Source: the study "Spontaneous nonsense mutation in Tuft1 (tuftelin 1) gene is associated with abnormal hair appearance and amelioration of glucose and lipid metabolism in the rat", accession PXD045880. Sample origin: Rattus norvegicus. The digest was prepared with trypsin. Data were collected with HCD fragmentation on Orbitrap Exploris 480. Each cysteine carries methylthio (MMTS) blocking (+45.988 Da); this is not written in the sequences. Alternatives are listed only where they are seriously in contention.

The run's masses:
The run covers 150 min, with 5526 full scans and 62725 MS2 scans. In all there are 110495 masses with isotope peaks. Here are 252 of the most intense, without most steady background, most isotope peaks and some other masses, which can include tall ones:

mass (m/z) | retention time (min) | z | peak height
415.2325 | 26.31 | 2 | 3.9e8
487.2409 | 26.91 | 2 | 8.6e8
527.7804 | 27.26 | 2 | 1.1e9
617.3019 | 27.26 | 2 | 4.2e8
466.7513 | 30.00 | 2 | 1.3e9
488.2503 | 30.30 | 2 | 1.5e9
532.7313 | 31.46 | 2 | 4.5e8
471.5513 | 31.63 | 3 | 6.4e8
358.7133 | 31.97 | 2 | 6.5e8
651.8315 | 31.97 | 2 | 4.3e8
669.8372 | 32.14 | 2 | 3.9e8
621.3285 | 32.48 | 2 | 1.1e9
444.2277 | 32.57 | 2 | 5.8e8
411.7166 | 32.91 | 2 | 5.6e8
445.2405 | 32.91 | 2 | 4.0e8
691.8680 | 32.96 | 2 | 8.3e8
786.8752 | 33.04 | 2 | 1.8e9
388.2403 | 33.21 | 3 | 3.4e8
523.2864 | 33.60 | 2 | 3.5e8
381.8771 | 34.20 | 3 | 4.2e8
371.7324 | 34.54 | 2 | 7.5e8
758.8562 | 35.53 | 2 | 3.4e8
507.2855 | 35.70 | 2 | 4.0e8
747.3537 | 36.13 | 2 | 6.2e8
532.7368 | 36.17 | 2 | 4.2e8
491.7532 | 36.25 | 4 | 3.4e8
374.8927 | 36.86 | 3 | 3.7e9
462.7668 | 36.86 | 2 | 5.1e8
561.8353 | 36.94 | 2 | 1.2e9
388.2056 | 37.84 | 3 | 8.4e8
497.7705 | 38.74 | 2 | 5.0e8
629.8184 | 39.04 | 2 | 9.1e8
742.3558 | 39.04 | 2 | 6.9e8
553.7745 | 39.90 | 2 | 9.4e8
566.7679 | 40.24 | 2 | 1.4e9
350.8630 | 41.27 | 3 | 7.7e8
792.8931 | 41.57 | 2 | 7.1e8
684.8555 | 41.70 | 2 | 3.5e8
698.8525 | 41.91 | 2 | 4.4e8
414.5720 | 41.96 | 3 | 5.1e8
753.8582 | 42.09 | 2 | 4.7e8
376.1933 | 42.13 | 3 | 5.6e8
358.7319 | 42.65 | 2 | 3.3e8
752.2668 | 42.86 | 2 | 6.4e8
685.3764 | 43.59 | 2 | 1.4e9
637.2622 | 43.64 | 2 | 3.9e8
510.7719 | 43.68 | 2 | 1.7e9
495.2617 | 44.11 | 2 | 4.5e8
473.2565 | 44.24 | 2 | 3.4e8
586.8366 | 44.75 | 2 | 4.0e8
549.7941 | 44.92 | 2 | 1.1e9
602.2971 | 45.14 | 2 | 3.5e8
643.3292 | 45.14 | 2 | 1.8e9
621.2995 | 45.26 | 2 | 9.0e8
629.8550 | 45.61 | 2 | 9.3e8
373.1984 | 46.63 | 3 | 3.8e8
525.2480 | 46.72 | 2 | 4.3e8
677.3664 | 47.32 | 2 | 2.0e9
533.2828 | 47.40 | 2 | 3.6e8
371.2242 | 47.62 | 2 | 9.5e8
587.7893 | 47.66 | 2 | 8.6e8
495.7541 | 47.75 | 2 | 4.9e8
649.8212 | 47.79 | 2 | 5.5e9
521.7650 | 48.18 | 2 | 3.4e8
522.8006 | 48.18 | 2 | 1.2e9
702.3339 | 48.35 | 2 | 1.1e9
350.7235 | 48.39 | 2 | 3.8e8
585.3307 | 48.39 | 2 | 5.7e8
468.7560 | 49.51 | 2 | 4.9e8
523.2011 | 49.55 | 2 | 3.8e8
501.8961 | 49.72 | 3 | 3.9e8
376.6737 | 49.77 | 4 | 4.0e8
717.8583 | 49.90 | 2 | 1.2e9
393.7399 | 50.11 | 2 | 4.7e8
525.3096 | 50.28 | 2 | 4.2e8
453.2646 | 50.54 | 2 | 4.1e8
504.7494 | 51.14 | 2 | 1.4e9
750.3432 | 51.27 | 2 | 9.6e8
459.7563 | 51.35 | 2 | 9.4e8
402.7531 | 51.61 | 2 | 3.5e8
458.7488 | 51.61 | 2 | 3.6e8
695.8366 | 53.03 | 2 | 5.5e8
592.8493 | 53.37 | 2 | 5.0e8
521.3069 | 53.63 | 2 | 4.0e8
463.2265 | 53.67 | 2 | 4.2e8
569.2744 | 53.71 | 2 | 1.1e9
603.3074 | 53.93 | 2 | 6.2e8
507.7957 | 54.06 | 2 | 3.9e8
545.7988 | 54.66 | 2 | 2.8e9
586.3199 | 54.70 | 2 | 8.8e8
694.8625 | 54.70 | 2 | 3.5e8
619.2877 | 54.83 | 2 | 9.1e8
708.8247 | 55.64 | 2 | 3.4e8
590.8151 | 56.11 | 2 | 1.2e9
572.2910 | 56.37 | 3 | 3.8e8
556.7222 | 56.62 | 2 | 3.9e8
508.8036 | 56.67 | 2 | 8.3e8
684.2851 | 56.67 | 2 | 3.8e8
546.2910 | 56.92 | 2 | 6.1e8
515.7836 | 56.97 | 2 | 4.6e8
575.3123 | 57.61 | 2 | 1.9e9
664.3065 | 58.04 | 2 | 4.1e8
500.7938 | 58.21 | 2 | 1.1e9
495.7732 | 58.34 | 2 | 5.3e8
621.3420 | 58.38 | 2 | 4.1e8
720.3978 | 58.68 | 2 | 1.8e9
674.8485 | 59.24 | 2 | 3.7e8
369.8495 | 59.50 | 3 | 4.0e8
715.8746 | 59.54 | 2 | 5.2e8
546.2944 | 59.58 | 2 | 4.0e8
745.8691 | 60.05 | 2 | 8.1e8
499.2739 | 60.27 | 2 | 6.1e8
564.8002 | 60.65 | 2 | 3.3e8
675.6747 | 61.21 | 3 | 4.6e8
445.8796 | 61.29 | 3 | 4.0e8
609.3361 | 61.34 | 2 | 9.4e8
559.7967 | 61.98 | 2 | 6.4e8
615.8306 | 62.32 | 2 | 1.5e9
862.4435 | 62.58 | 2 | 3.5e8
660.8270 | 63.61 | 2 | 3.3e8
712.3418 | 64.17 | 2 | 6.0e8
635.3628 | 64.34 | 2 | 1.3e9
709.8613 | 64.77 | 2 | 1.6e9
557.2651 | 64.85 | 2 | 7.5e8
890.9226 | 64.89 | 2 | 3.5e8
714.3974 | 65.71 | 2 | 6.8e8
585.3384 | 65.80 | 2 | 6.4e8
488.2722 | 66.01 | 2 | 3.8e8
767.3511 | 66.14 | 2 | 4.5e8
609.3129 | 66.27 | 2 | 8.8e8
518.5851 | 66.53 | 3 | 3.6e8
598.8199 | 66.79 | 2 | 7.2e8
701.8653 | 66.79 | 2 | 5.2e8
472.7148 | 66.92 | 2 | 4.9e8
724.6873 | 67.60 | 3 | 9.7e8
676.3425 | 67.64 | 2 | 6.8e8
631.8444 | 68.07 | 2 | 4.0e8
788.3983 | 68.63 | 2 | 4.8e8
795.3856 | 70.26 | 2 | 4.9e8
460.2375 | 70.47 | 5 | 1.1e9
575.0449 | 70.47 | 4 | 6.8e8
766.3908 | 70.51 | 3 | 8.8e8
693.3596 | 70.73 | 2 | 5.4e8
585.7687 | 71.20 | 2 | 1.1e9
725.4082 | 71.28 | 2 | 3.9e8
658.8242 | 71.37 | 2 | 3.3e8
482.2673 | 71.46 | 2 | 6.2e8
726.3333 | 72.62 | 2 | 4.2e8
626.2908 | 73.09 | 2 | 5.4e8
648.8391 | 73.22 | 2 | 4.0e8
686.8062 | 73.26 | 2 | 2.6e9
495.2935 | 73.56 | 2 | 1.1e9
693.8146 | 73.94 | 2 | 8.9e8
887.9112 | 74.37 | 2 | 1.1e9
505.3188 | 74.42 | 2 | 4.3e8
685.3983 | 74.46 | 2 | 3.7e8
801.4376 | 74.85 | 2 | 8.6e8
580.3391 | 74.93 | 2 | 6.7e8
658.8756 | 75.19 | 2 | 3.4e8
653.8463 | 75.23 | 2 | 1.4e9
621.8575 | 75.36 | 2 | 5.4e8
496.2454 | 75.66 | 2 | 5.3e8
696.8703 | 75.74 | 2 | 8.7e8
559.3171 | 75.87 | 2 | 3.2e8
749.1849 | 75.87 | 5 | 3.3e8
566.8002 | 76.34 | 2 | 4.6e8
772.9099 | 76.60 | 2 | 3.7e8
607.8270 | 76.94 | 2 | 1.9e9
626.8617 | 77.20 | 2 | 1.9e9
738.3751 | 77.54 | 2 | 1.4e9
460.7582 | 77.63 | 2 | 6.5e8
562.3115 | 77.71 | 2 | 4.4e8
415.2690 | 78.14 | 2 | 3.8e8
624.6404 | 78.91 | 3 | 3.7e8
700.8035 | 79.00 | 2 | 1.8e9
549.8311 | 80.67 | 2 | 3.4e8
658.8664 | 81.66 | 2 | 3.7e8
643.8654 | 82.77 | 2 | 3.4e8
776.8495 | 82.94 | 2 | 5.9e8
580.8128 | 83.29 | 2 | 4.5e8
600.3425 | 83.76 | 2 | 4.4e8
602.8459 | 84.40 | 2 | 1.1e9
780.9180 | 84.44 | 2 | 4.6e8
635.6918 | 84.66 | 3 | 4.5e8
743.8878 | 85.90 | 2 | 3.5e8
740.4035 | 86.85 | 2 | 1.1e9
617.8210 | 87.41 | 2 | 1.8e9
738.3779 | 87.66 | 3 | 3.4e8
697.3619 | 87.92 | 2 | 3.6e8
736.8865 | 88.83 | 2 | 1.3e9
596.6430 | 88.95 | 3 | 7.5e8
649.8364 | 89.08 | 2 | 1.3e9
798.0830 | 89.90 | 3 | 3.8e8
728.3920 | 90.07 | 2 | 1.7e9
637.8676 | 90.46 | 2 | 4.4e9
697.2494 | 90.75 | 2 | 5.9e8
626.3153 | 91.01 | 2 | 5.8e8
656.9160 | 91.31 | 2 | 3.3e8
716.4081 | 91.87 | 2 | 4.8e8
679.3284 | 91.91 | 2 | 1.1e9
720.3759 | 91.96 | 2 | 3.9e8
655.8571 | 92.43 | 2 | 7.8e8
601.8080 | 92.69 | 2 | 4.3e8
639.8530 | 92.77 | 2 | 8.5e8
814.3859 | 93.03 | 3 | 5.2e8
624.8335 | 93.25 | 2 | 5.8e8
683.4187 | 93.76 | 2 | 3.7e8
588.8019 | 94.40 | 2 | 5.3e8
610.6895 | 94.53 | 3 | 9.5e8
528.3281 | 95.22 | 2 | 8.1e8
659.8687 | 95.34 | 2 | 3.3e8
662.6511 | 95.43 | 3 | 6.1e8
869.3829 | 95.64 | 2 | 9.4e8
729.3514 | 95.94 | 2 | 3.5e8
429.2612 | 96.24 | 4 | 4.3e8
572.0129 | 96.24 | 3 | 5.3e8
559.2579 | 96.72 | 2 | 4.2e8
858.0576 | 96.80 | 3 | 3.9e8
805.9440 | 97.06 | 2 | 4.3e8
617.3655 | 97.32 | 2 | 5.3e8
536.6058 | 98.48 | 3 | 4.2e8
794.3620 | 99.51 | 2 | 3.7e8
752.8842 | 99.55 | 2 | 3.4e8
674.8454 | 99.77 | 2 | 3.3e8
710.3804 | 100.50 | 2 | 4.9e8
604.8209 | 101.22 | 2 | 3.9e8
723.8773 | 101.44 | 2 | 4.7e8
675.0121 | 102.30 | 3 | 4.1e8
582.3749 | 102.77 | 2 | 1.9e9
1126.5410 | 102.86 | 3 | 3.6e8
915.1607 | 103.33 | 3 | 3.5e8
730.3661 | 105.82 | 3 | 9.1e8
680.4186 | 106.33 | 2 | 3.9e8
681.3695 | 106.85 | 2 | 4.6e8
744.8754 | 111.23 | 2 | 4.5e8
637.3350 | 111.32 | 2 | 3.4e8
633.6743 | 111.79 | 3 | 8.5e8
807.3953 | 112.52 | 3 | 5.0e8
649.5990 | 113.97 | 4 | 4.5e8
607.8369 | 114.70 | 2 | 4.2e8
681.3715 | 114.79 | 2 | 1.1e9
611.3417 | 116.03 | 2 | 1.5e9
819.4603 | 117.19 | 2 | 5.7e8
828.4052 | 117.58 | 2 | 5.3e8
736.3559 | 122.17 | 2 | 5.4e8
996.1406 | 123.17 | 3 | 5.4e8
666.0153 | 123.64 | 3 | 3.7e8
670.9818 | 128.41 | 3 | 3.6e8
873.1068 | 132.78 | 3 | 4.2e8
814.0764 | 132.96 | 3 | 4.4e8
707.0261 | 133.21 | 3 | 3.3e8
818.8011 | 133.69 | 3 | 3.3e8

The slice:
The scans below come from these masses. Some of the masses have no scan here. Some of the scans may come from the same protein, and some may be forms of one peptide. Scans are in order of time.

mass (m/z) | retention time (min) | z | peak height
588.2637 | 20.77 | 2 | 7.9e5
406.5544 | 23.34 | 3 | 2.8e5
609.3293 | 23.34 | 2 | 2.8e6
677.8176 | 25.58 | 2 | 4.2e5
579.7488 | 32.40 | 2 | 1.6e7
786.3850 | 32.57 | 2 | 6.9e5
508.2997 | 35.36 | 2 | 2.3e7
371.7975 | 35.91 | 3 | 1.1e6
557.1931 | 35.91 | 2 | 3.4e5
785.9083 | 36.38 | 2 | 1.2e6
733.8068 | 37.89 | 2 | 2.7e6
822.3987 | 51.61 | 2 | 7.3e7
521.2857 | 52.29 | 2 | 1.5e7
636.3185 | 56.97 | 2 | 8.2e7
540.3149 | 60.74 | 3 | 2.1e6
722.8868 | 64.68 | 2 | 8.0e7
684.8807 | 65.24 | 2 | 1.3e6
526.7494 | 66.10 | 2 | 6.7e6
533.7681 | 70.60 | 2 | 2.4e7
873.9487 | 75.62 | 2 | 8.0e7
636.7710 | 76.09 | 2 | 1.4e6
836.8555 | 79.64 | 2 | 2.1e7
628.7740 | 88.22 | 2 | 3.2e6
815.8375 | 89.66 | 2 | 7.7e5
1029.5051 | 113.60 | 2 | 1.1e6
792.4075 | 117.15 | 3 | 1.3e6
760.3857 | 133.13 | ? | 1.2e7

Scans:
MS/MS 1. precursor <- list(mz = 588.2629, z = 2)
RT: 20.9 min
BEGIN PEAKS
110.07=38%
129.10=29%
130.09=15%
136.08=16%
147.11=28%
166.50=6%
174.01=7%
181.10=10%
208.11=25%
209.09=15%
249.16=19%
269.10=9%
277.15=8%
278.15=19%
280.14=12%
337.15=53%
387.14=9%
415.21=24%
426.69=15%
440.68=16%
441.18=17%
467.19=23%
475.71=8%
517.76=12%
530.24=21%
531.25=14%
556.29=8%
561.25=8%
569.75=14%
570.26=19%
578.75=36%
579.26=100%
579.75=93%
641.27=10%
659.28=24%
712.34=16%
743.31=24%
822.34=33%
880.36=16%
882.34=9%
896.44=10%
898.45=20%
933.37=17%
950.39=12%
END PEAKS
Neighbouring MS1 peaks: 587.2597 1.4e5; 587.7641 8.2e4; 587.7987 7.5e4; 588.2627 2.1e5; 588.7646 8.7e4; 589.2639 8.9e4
Peptide candidates:
- QPQYEDHMK (prob. 0.99)
Assigned peaks:
imm(H) 110.07
y1-H2O 129.10
y1-NH3 130.09
imm(Y) 136.08
y1 147.11
b2-H2O 208.11
b2-NH3 209.09
internal HM 269.10
y2 278.15
b3-NH3 337.15
y3 415.21
b7-H2O++ 440.68
b7-H2O++ 13C 441.18
y7-NH3++ 467.19
y7++ 475.71
y4 530.24
precursor-H2O++ 579.26
precursor-NH3++ 579.75
y5-H2O 641.27
y5 659.28
b6-H2O 743.31
y6 822.34
b7-H2O 880.36
y7-NH3 933.37
y7 950.39

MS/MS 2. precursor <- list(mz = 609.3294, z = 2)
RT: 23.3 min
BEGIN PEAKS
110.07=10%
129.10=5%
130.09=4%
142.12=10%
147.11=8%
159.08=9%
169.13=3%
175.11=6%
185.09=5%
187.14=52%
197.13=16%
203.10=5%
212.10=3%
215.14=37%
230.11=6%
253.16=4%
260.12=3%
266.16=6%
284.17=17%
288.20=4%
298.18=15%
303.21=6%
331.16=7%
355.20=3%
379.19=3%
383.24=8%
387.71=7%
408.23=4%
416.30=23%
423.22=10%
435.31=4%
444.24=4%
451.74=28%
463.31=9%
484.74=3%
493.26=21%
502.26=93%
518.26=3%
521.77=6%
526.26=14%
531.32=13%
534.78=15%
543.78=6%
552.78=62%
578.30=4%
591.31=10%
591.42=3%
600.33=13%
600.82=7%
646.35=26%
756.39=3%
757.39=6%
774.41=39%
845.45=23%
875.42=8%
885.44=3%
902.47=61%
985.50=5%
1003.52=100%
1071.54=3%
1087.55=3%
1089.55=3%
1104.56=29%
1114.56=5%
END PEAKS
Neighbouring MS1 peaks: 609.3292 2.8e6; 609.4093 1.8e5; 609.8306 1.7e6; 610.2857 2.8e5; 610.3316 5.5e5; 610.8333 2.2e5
Peptide candidates:
- ITTGAQDDLRK (prob. 0.99)
Assigned peaks:
y1-H2O 129.10
y1-NH3 130.09
y1 147.11
internal TG 159.08
internal TT-CO 175.11
internal TT-H2O 185.09
a2 187.14
b2-H2O 197.13
internal TT 203.10
internal TGA-H2O 212.10
b2 215.14
internal TGA 230.11
internal TTG 260.12
b3-H2O 298.18
y2 303.21
internal TTGA 331.16
b4-H2O 355.20
y6-NH3++ 379.19
y6++ 387.71
y3 416.30
y7++ 423.22
b5 444.24
y8++ 451.74
y9-H2O++ 493.26
y9++ 502.26
y4 531.32
y10-H2O++ 543.78
y10++ 552.78
precursor-NH3++ 600.82
y5 646.35
y6-NH3 757.39
y6 774.41
y7 845.45
y8-NH3 885.44
y8 902.47
y9-H2O 985.50
y9 1003.52
b10 1071.54
y10-NH3 1087.55
y10 1104.56

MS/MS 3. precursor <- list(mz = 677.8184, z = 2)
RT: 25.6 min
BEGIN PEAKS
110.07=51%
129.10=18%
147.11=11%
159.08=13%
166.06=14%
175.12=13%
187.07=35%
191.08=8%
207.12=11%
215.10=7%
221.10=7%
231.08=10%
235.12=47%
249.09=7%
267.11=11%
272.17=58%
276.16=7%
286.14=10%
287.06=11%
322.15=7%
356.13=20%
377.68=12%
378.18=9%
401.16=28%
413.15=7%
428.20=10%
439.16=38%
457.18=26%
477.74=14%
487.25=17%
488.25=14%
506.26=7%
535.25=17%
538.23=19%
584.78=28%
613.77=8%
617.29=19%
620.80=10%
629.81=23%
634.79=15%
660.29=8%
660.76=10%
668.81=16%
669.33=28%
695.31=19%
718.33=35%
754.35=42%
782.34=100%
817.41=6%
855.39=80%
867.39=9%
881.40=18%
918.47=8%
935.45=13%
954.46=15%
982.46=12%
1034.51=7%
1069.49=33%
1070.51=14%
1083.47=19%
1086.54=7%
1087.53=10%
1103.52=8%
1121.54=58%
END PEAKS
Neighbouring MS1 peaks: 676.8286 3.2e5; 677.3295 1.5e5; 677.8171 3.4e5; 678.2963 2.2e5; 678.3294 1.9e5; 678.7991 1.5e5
Peptide candidates:
- GEVDVTHESEPR (prob. 0.99)
Assigned peaks:
imm(H) 110.07
a2 159.08
y1 175.12
b2 187.07
internal VD 215.10
internal HE 267.11
y2 272.17
b3 286.14
y6++ 377.68
b4 401.16
y7++ 428.20
y8++ 477.74
y4 488.25
y9++ 535.25
y10++ 584.78
y5 617.29
precursor-H2O++ 668.81
y6 754.35
y7 855.39
b8 867.39
y8 954.46
y9 1069.49
b10 1083.47

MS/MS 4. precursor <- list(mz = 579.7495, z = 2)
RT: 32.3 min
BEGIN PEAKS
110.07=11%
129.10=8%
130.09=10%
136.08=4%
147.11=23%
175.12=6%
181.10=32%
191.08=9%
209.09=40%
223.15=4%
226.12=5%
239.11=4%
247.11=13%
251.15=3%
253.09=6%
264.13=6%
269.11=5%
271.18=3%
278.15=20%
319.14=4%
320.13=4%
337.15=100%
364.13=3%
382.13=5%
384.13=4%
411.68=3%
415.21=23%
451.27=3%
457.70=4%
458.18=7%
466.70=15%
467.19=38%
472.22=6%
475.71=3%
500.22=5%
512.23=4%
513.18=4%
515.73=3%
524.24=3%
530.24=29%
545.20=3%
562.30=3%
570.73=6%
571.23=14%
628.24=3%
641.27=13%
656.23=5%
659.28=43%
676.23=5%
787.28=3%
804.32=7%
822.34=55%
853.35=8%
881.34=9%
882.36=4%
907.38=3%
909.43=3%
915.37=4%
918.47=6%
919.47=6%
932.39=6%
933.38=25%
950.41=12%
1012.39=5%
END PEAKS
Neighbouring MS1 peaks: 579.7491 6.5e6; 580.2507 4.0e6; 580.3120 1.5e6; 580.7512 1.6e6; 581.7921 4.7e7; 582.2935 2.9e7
Relative to scan 1, the neutral mass is about 17.03 Da lighter. Recurring here: that scan's y1, y2, y3, y4, y5, y6, y7 and y7++.
Peptide candidates:
- [Gln->pyro-Glu]-QPQYEDHMK (prob. 0.99)
Assigned peaks:
imm(H) 110.07
y1-H2O 129.10
y1-NH3 130.09
imm(Y) 136.08
y1 147.11
a2 181.10
b2-H2O 191.08
b2 209.09
internal PQ 226.12
internal DH 253.09
internal HM 269.11
y2 278.15
b3-H2O 319.14
b3-NH3 320.13
b3 337.15
internal EDH-H2O 364.13
internal EDH 382.13
internal DHM 384.13
y6++ 411.68
y3 415.21
y7-H2O++ 466.70
y7-NH3++ 467.19
a4 472.22
y7++ 475.71
b4 500.22
y4-H2O 512.23
y8++ 524.24
y4 530.24
internal YEDH 545.20
precursor-NH3++ 571.23
y5-H2O 641.27
y5 659.28
y6 822.34
a7 853.35
b7 881.34
y7-H2O 932.39
y7-NH3 933.38
y7 950.41
b8 1012.39

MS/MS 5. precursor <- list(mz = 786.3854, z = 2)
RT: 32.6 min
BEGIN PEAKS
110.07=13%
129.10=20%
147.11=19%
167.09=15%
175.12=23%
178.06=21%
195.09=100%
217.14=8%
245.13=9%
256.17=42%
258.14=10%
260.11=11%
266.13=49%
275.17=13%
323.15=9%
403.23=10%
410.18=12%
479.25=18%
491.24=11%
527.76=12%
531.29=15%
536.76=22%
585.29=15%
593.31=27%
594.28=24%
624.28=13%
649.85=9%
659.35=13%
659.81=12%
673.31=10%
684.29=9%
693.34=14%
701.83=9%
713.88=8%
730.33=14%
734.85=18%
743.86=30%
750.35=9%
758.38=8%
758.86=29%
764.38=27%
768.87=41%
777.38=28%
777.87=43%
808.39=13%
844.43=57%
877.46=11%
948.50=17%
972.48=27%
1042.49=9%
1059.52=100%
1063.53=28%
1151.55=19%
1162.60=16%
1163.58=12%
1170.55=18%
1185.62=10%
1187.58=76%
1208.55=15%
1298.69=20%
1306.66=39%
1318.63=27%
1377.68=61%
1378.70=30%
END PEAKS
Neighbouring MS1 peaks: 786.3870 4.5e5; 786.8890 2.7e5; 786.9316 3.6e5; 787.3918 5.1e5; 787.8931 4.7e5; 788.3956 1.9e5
Peptide candidates:
- GHAGSVDAIAVDSSGTK (prob. 0.99)
Assigned peaks:
imm(H) 110.07
y1-H2O 129.10
y1 147.11
a2 167.09
b2 195.09
internal AIA 256.17
b3 266.13
b4 323.15
b5 410.18
y5 479.25
b6-H2O 491.24
y6 594.28
b7 624.28
y7 693.34
y8 764.38
precursor-H2O++ 777.38
precursor-NH3++ 777.87
b9 808.39
y9 877.46
y10 948.50
y11 1063.53
y12 1162.60
y14 1306.66
y15 1377.68

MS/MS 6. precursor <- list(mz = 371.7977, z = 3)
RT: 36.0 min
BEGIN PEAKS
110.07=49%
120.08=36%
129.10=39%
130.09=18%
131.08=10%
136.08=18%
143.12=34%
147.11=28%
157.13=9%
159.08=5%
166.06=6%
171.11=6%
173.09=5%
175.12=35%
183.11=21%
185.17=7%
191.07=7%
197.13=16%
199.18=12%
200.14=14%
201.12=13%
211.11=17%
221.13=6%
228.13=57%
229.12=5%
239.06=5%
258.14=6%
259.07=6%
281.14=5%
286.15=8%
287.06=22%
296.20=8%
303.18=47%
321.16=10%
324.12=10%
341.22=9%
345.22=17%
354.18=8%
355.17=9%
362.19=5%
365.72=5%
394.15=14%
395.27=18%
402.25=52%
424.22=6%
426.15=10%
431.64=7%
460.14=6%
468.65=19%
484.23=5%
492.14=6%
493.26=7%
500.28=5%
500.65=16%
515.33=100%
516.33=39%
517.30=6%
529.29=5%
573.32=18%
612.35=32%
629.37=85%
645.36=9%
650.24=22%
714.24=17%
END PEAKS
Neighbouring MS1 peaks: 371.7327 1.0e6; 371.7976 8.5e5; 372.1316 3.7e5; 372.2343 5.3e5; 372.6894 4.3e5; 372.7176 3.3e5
Peptide candidates:
- LCHNEM[Oxidation]CR (prob. 0.90)
Assigned peaks:
imm(H) 110.07
y1 175.12
y2 324.12
y6-CH4SO++ 394.15
y6++ 426.15
y7-CH4SO++ 468.65
y7-NH3++ 492.14
y7++ 500.65
y5-CH4SO 650.24
y5 714.24

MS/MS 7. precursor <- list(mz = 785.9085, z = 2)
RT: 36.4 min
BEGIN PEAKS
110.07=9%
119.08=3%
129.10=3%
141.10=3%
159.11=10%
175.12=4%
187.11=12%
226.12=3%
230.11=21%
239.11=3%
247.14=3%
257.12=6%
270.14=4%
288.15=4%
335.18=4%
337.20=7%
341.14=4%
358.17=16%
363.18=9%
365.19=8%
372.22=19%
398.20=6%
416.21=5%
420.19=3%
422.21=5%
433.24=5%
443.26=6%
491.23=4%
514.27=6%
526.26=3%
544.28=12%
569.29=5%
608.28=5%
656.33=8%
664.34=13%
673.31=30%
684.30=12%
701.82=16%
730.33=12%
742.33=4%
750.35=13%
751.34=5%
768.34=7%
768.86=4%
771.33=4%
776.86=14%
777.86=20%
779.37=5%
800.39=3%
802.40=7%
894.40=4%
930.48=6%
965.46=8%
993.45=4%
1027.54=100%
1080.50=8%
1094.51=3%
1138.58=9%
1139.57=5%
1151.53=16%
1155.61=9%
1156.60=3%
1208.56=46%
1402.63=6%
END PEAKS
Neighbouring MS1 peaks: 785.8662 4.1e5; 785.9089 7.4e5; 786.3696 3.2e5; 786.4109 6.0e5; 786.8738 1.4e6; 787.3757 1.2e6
Peptide candidates:
- SVTQQPGSEITAPQK (prob. 0.99)
Assigned peaks:
y1-H2O 129.10
a2 159.11
b2 187.11
b3-H2O 270.14
b3 288.15
internal TQQ 358.17
y3 372.22
b4-H2O 398.20
b4 416.21
y4 443.26
y10++ 514.27
b5-H2O 526.26
b5 544.28
y11-H2O++ 569.29
b8-NH3 768.34
y9 930.48
y10 1027.54
y11-NH3 1138.58
y11 1155.61
Likely interfering peptide: IGGHGGEYGEEALQR, 2+, precursor 786.87. Ions: y1 175.12, b4 365.19, b5 422.21, b7 608.28, y7 802.40, y8 965.46, y9 1094.51, y10 1151.53, y11 1208.56, y13 1402.63

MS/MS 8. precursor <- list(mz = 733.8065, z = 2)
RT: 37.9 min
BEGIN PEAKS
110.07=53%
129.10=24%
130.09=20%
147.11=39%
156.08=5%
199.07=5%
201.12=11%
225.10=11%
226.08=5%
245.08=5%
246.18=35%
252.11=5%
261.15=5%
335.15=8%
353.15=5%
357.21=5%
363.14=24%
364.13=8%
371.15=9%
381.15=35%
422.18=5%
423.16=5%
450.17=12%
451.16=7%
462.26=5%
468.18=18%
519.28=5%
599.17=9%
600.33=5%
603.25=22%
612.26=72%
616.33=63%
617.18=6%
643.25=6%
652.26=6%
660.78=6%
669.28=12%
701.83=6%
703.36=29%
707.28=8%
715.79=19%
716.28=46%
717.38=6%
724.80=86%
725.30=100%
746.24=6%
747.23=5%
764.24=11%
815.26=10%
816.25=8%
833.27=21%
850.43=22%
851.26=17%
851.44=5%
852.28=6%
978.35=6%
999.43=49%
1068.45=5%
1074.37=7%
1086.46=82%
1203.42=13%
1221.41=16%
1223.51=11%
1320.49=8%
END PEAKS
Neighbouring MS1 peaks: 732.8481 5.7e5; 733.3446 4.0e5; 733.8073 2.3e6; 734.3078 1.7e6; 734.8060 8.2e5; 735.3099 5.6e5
Peptide candidates:
- ENHSCFSPGSEVK (prob. 0.99)
Assigned peaks:
imm(H) 110.07
y1-H2O 129.10
y1-NH3 130.09
y1 147.11
internal HS 225.10
b2-H2O 226.08
y2 246.18
internal NH 252.11
y3-H2O 357.21
b3-H2O 363.14
b3-NH3 364.13
internal PGSE 371.15
b3 381.15
b4-H2O 450.17
b4-NH3 451.16
y4 462.26
b4 468.18
y5 519.28
b5-H2O 599.17
y11-H2O++ 603.25
y11++ 612.26
y6 616.33
b5 617.18
y12-NH3++ 660.78
y12++ 669.28
y7 703.36
precursor-H2O++ 724.80
precursor-NH3++ 725.30
b6-H2O 746.24
b6 764.24
b7-H2O 833.27
y8 850.43
y9 999.43
y10-H2O 1068.45
b10-H2O 1074.37
y10 1086.46
b11-H2O 1203.42
y11 1223.51
b12 1320.49

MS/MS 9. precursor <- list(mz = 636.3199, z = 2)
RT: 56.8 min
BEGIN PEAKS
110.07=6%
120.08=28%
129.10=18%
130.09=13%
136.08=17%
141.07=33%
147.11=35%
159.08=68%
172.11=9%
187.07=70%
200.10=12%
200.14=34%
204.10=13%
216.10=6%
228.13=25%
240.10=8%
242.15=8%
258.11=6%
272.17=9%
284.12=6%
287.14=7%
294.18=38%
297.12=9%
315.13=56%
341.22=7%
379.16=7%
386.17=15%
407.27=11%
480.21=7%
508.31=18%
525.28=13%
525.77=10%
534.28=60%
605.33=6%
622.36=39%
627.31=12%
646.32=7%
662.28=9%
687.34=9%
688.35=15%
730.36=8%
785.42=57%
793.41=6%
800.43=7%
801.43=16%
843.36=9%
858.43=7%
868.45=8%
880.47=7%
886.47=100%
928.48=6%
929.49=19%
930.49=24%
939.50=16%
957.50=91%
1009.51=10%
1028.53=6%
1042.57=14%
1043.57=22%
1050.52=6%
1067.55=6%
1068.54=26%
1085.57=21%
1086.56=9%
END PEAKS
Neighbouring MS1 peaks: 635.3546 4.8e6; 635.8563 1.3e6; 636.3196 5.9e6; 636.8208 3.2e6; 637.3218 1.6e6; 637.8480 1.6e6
Peptide candidates:
- GEQATYNTLFK (prob. 0.99)
Assigned peaks:
imm(F) 120.08
y1-H2O 129.10
y1-NH3 130.09
imm(Y) 136.08
y1 147.11
a2 159.08
internal QA-CO 172.11
b2 187.07
internal QA 200.10
internal NT 216.10
internal EQ-H2O 240.10
internal EQ 258.11
a3 287.14
y2 294.18
b3-H2O 297.12
b3 315.13
internal TYN 379.16
b4 386.17
y3 407.27
internal TYNT 480.21
y4 508.31
y9-H2O++ 534.28
y5-NH3 605.33
y5 622.36
precursor-H2O++ 627.31
y6 785.42
y7 886.47
y8-H2O 939.50
y8 957.50
y9-H2O 1067.55
y9-NH3 1068.54
y9 1085.57
Likely interfering peptide: NIIQLSAQEPR, 2+, precursor 634.85. Ions: b2 228.13, y2 272.17, b3 341.22, y6 687.34, y7 800.43, y8 928.48

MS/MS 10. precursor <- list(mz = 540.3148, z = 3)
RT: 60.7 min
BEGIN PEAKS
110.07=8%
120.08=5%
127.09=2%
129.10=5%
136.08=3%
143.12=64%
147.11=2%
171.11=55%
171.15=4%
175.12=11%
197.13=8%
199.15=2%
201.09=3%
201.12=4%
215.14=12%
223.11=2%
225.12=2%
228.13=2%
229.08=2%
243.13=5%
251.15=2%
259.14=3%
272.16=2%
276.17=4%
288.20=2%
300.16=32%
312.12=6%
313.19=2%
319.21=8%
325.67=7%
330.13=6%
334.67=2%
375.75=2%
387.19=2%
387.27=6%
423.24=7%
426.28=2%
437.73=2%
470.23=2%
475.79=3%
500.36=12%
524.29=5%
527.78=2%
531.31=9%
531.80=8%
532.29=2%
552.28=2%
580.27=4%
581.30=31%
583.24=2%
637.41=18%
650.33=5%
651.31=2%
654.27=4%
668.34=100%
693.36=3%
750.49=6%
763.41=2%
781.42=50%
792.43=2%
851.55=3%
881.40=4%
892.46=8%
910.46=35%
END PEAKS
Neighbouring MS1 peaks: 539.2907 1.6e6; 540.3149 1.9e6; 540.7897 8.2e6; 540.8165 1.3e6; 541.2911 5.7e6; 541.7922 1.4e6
Peptide candidates:
- ESTLHLSTLHLVLR (prob. 0.90)
Assigned peaks:
imm(H) 110.07
y1 175.12
y2 288.20
y5++ 319.21
y6++ 375.75
y3 387.27
y7++ 426.28
y4 500.36
y5 637.41
y6 750.49
y7 851.55
Likely interfering peptide: GLEISGTFTR, 2+, precursor 540.79. Ions: b2 171.11, y2 276.17, b3 300.16, y3 423.24, y4 524.29, y5 581.30, y6 668.34, y7 781.42, y8 910.46

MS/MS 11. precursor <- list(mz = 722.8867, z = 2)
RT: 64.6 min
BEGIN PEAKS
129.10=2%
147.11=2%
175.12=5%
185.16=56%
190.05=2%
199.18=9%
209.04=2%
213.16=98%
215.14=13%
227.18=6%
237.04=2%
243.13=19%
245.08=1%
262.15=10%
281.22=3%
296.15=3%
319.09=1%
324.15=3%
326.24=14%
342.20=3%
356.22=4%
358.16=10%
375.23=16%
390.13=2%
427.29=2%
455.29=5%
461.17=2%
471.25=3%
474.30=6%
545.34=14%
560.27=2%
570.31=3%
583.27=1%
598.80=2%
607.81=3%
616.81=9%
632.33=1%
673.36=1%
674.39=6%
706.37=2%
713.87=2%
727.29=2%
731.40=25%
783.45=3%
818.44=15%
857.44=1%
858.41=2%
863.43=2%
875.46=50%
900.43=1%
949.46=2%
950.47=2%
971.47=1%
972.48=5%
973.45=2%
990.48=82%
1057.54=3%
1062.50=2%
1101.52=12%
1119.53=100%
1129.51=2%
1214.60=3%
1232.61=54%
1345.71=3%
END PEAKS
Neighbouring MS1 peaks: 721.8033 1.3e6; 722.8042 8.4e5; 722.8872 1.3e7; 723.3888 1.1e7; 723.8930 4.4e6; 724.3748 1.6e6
Peptide candidates:
- VLIEDGSGEAVLSR (prob. 0.99)
Assigned peaks:
y1 175.12
a2 185.16
internal LI-CO 199.18
b2 213.16
internal IE-CO 215.14
internal LI 227.18
internal IE 243.13
internal ED 245.08
y2 262.15
b3 326.24
internal LIE 356.22
internal IED 358.16
y3 375.23
a4 427.29
b4 455.29
internal LIED 471.25
y4 474.30
y5 545.34
y11++ 560.27
b5 570.31
y12-H2O++ 607.81
y12++ 616.81
y6 674.39
precursor-H2O++ 713.87
y7 731.40
y8 818.44
y9-H2O 857.44
y9 875.46
b9 900.43
b10 971.47
y10-H2O 972.48
y10-NH3 973.45
y10 990.48
y11-H2O 1101.52
y11 1119.53
y12-H2O 1214.60
y12 1232.61
y13 1345.71

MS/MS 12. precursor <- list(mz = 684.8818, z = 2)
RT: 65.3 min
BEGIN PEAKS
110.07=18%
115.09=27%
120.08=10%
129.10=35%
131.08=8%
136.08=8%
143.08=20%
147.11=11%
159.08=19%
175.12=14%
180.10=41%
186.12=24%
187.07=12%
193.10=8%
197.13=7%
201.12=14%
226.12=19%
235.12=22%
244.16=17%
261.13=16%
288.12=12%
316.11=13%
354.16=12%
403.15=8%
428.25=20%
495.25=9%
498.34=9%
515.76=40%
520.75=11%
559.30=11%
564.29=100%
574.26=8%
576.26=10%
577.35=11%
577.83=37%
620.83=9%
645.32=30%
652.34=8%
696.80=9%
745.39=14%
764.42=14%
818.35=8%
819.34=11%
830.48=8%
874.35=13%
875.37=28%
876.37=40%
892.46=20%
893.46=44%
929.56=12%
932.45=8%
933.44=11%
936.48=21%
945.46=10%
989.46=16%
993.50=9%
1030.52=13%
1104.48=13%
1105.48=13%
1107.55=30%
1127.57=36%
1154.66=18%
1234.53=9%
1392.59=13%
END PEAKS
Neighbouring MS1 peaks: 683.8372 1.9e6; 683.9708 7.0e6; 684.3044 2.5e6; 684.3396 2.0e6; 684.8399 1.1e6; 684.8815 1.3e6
Peptide candidates:
- KLPHELCTLIR (prob. 0.99)
Assigned peaks:
imm(H) 110.07
y1 175.12
y8++ 515.76
y9++ 564.29
y10++ 620.83
y6 764.42
y7 893.46
y8 1030.52
y9 1127.57

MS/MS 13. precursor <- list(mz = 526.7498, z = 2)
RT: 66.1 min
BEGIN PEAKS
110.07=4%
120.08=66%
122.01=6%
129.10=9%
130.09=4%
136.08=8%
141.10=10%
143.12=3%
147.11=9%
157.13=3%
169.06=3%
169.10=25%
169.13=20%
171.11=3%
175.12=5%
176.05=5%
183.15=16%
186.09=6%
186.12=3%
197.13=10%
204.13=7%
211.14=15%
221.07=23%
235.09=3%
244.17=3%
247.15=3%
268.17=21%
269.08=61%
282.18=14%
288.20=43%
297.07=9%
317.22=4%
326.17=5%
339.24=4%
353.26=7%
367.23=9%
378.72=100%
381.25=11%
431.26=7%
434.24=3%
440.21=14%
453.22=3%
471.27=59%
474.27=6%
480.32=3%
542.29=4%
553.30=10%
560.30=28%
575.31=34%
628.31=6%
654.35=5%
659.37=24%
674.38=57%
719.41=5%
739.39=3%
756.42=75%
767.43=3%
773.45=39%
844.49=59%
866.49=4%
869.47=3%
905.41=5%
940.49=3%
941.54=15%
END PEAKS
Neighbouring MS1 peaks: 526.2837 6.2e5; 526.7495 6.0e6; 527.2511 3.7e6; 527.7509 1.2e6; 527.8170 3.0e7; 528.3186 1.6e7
Peptide candidates:
- FCPVENIGK (prob. 0.99)
Assigned peaks:
imm(F) 120.08
y1-H2O 129.10
y1-NH3 130.09
y1 147.11
y2-H2O 186.12
y2 204.13
a2 269.08
b2 297.07
y3 317.22
internal PVE 326.17
y7++ 378.72
y4 431.26
internal PVEN 440.21
y8++ 453.22
y5-H2O 542.29
internal PVENI 553.30
y5 560.30
y6 659.37
y7 756.42
y8 905.41

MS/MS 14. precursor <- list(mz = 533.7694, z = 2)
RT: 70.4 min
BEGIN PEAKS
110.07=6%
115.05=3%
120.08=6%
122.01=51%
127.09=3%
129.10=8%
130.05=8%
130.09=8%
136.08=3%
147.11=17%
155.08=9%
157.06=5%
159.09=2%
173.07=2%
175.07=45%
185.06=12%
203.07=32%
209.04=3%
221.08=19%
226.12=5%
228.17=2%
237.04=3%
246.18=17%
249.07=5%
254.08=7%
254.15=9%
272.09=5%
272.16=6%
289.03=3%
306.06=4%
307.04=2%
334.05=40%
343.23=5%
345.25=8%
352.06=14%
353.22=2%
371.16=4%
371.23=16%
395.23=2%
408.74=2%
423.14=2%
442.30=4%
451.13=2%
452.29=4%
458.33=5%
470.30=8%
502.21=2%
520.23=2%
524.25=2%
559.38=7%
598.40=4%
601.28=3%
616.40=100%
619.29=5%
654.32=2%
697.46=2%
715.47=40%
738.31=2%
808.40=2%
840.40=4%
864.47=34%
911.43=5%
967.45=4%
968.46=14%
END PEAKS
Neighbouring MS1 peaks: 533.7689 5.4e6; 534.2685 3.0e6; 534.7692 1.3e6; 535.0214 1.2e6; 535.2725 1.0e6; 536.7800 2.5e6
Peptide candidates:
- DSCVGTLVVK (prob. 0.99)
Assigned peaks:
y1-H2O 129.10
y1-NH3 130.09
y1 147.11
a2 175.07
b2-H2O 185.06
b2 203.07
internal SC-CO 209.04
internal CV-CO 221.08
y2-H2O 228.17
internal SC 237.04
y2 246.18
internal CV 249.07
internal GTL-H2O 254.15
internal GTL 272.16
b3-H2O 334.05
y3 345.25
b3 352.06
internal VGTL 371.23
a4 423.14
b4 451.13
y4 458.33
y5 559.38
y6-H2O 598.40
y6 616.40
y7-H2O 697.46
y7 715.47
y8 864.47

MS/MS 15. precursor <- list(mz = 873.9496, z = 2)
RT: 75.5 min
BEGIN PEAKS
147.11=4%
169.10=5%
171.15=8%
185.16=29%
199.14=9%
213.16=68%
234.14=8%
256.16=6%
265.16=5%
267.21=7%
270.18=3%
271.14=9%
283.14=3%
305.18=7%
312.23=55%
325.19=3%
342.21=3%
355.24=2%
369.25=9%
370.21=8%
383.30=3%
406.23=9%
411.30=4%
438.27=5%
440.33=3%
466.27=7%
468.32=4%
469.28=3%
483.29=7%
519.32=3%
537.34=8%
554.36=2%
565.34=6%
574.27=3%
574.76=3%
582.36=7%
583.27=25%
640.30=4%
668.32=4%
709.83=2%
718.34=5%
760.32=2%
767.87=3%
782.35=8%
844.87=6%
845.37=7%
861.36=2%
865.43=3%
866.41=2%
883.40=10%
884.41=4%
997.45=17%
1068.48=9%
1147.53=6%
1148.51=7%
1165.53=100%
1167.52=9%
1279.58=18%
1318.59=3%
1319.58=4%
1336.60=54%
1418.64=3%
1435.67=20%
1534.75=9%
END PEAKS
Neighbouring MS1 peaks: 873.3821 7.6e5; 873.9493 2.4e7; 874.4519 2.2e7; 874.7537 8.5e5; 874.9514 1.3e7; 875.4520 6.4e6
Peptide candidates:
- VIVVGNPANTNCLTASK (prob. 0.99)
Assigned peaks:
y1 147.11
internal PA 169.10
internal VV-CO 171.15
a2 185.16
internal VV 199.14
b2 213.16
y2 234.14
internal VVG 256.16
internal VGN 271.14
internal NPA 283.14
y3 305.18
b3 312.23
internal IVVG 369.25
internal VVGN 370.21
a4 383.30
y4 406.23
b4 411.30
a5 440.33
b5 468.32
y5 519.32
a6 554.36
b6-NH3 565.34
y11-H2O++ 574.27
y11-NH3++ 574.76
b6 582.36
y11++ 583.27
y12++ 640.30
y6 668.32
y14-NH3++ 709.83
y14++ 718.34
y15++ 767.87
y7 782.35
precursor-NH3++ 865.43
y8 883.40
y9 997.45
y10 1068.48
y11-H2O 1147.53
y11-NH3 1148.51
y11 1165.53
y12 1279.58
y13-H2O 1318.59
y13-NH3 1319.58
y13 1336.60
y14-NH3 1418.64
y14 1435.67
y15 1534.75

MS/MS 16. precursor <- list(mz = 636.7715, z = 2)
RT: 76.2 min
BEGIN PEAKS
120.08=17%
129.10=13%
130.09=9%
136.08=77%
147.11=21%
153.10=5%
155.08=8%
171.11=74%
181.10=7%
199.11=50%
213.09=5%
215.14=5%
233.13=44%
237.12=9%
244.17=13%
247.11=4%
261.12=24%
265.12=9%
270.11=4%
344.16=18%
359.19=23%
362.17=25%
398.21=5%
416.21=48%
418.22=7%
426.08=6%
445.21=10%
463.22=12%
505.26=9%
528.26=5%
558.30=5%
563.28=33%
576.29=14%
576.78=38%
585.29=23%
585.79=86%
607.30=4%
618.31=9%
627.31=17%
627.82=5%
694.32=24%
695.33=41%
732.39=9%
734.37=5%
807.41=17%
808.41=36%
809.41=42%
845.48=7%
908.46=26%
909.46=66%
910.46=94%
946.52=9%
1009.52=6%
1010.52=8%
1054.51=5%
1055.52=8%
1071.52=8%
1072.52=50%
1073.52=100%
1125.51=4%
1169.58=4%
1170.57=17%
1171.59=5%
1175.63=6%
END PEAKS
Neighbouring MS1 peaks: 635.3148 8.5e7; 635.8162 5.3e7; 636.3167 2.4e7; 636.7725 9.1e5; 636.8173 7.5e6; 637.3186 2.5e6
Peptide candidates:
- M[Oxidation]CEIVFEDPK (prob. 0.90)
Assigned peaks:
imm(F) 120.08
y1-H2O 129.10
y1-NH3 130.09
y1 147.11
y2 244.17
y3 359.19
b3 426.08
y6 734.37

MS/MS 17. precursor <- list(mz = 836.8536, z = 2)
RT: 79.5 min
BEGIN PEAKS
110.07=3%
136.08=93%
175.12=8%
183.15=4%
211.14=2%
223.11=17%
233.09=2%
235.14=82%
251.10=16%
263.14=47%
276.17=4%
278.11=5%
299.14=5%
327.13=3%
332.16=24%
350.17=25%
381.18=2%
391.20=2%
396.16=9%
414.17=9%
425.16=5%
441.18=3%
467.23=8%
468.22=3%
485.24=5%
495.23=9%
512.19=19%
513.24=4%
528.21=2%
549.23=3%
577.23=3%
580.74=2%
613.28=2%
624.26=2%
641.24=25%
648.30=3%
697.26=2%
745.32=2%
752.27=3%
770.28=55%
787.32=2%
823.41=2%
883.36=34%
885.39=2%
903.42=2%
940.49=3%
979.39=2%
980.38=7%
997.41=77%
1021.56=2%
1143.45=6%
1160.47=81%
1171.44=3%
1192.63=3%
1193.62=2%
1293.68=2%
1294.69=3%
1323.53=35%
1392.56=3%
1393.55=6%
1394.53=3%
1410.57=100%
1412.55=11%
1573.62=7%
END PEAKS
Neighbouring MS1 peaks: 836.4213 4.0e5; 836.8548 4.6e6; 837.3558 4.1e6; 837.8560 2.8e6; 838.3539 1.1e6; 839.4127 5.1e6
Peptide candidates:
- VYSYYNLEESCTR (prob. 0.99)
Assigned peaks:
imm(Y) 136.08
y1 175.12
internal YS-CO 223.11
internal YS-H2O 233.09
a2 235.14
internal YS 251.10
b2 263.14
y2 276.17
internal YN 278.11
internal YY-CO 299.14
internal YY 327.13
b3-H2O 332.16
b3 350.17
internal YNL 391.20
internal YSY-H2O 396.16
internal YSY 414.17
y3 425.16
internal YYN 441.18
a4 485.24
b4-H2O 495.23
y4 512.19
b4 513.24
internal SYYN 528.21
internal YSYY 577.23
y9++ 580.74
y5 641.24
y6-H2O 752.27
y6 770.28
y12++ 787.32
y7 883.36
b7 903.42
y8-H2O 979.39
y8-NH3 980.38
y8 997.41
y9-NH3 1143.45
y9 1160.47
y10 1323.53
y11-H2O 1392.56
y11-NH3 1393.55
y11 1410.57
y12 1573.62

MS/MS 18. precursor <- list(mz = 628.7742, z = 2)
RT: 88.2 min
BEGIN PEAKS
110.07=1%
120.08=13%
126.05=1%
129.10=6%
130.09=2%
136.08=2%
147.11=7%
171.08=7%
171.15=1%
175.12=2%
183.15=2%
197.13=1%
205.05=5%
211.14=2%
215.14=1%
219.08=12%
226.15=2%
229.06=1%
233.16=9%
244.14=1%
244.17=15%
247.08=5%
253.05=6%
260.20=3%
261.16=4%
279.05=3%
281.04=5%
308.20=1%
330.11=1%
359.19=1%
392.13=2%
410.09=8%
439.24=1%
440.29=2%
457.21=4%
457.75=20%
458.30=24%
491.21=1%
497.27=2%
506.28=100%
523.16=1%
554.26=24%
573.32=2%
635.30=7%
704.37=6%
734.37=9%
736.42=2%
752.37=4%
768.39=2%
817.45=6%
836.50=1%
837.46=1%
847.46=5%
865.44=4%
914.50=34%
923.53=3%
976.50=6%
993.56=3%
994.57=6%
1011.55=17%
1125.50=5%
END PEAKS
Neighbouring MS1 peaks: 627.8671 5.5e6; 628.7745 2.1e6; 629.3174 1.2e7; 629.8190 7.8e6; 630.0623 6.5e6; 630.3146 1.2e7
Compared with scan 16, the neutral mass is about 15.99 Da lighter. Recurring here: that scan's y1, y2, y3 and y6. Shifted by that mass: that scan's b3 to 410.09.
Peptide candidates:
- MCEIVFEDPK (prob. 0.99)
Assigned peaks:
imm(F) 120.08
y1-H2O 129.10
y1-NH3 130.09
y1 147.11
y2-H2O 226.15
y2 244.17
a2 253.05
b2 281.04
y3 359.19
b3 410.09
b4 523.16
y5 635.30
y6 734.37
y7 847.46
y8 976.50
y9 1125.50

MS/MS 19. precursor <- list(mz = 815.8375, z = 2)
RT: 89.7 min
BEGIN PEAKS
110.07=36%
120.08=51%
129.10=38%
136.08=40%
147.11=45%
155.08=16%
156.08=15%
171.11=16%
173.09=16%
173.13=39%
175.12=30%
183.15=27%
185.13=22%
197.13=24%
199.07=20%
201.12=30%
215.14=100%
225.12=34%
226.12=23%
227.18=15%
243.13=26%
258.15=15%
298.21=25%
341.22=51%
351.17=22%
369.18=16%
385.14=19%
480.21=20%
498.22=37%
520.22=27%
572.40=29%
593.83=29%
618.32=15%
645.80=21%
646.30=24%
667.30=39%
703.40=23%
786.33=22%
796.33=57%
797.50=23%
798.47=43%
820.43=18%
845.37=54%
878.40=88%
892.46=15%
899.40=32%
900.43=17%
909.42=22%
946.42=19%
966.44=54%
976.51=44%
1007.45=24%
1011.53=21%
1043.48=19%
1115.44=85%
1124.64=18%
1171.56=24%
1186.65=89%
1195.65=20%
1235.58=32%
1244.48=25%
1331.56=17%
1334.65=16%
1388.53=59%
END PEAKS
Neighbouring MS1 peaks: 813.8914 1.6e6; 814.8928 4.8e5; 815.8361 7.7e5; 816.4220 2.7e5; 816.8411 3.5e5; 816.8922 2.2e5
Peptide candidates:
- ELGSECGIEFDEEK (prob. 0.99)
Assigned peaks:
imm(F) 120.08
y1-H2O 129.10
y1 147.11
a2 215.14
b2-H2O 225.12
b2 243.13
y2-H2O 258.15
b4-H2O 369.18
b5-H2O 498.22
y4 520.22
y5 667.30
y6 796.33
y7 909.42
y8 966.44
y9 1115.44
y10 1244.48
y12 1388.53

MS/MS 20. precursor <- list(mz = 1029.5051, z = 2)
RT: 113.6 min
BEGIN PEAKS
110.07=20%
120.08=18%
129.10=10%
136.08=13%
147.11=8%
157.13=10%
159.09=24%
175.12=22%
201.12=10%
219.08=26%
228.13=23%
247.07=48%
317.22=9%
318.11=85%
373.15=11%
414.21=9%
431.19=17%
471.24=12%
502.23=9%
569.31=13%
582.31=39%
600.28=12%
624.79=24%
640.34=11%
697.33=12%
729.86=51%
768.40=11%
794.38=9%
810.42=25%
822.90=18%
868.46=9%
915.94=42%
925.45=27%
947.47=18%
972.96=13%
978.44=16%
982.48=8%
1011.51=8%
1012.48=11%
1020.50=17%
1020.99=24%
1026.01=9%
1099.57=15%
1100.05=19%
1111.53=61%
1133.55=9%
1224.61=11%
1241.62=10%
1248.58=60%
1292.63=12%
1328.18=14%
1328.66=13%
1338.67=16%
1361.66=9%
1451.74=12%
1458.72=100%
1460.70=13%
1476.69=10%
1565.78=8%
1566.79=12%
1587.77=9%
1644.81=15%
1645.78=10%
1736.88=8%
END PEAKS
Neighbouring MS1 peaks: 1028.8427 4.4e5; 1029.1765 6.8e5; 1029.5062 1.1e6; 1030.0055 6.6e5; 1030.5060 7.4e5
Peptide candidates:
- LNWGEPIHWDLDMYIR (prob. 0.99)
Assigned peaks:
imm(H) 110.07
imm(Y) 136.08
imm(W) 159.09
y1 175.12
internal DM-CO 219.08
b2 228.13
internal DM 247.07
internal WGE 373.15
b3 414.21
b4 471.24
y4 582.31
b5 600.28
b10++ 624.79
b6 697.33
y11++ 729.86
y12++ 794.38
b7 810.42
y13++ 822.90
y14++ 915.94
y7 925.45
b8 947.47
y15++ 972.96
precursor-H2O++ 1020.50
precursor-NH3++ 1020.99
y8 1111.53
b9 1133.55
b10 1248.58
b11 1361.66
y11 1458.72
b12 1476.69
y12 1587.77

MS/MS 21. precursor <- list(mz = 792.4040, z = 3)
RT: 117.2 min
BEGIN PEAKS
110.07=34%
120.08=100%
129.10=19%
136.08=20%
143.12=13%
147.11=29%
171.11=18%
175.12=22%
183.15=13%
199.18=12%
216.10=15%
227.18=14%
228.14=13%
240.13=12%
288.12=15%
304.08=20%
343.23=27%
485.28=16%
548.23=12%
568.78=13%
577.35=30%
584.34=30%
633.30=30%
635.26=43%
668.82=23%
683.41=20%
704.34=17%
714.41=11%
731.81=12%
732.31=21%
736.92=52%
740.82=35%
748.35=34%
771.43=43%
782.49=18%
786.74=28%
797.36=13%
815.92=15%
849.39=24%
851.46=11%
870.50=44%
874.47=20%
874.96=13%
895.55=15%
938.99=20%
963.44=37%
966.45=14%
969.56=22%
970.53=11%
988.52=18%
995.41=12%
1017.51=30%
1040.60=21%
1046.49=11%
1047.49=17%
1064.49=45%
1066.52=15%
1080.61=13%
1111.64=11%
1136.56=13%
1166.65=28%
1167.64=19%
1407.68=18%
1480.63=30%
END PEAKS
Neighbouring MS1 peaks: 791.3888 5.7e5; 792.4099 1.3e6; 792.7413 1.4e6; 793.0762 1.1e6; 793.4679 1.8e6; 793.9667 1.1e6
Peptide candidates:
- VASVQVVVIPCGITNTLSEEDR (prob. 0.99)
Assigned peaks:
a2 143.12
b2 171.11
y1 175.12
b3-H2O 240.13
internal PCG 304.08
b5 485.28
y4 548.23
b6 584.34
y5 635.26
b7 683.41
y13-H2O++ 731.81
y13-NH3++ 732.31
y13++ 740.82
y6 748.35
b8 782.49
precursor-NH3+++ 786.74
y14++ 797.36
y7 849.39
b9 895.55
y8 963.44
y9-H2O 1046.49
y9 1064.49
y13 1480.63

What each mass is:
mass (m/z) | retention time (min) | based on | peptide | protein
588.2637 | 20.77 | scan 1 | QPQYEDHMK | Cyp2a1 (or a close relative)
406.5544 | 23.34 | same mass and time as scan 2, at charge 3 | ITTGAQDDLRK | Afg3l2
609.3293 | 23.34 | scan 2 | ITTGAQDDLRK | Afg3l2
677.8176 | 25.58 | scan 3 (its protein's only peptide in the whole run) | GEVDVTHESEPR | Nudt15 (rests on one peptide)
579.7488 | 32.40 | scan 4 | [Gln->pyro-Glu]-QPQYEDHMK | Cyp2a1 (or a close relative)
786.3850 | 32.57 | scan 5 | GHAGSVDAIAVDSSGTK | Wdr12
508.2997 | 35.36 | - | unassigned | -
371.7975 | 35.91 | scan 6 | LCHNEM[Oxidation]CR | C3
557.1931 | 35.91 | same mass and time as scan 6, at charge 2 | LCHNEM[Oxidation]CR | C3
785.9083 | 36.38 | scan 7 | SVTQQPGSEITAPQK | Vars1
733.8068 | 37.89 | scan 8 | ENHSCFSPGSEVK | Lgals2
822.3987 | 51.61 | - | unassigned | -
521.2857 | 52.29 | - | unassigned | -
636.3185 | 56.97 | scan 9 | GEQATYNTLFK | Cyp2a1
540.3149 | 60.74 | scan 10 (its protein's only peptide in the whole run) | ESTLHLSTLHLVLR | Ubc (rests on one peptide)
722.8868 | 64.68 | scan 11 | VLIEDGSGEAVLSR | C3
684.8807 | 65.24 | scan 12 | KLPHELCTLIR | Pmpca
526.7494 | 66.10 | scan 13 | FCPVENIGK | Pmpca
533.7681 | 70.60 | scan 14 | DSCVGTLVVK | C3
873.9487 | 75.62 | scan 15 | VIVVGNPANTNCLTASK | Mdh1
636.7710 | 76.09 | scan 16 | M[Oxidation]CEIVFEDPK | Eprs1
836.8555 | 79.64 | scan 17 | VYSYYNLEESCTR | C3
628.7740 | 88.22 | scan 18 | MCEIVFEDPK | Eprs1
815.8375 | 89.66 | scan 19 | ELGSECGIEFDEEK | Ddost
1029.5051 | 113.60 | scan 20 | LNWGEPIHWDLDMYIR | Ndufb8
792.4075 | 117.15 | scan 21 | VASVQVVVIPCGITNTLSEEDR | Eprs1
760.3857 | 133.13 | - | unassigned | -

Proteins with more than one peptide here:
- Scans 1, 4 and 9: 2 peptides of Cytochrome P450 2A1 (Cyp2a1, P11711). These scans cover residues 101-111 and 338-346 of its 492 residues. 1 of the peptides could also come from a close relative.
- Scans 6, 11, 14 and 17: 4 peptides of Complement C3 (C3, P01026). These scans cover residues 291-304, 556-565, 1479-1491 and 1505-1512 of its 1663 residues.
- Scans 12 and 13: 2 peptides of Mitochondrial-processing peptidase subunit alpha (Pmpca, P20069). These scans cover residues 223-231 and 459-469 of its 524 residues.
- Scans 16, 18 and 21: 2 peptides of Bifunctional glutamate/proline--tRNA ligase (Eprs1, A0A8I6GJ92). These scans cover residues 1258-1267 and 1306-1327 of its 1519 residues.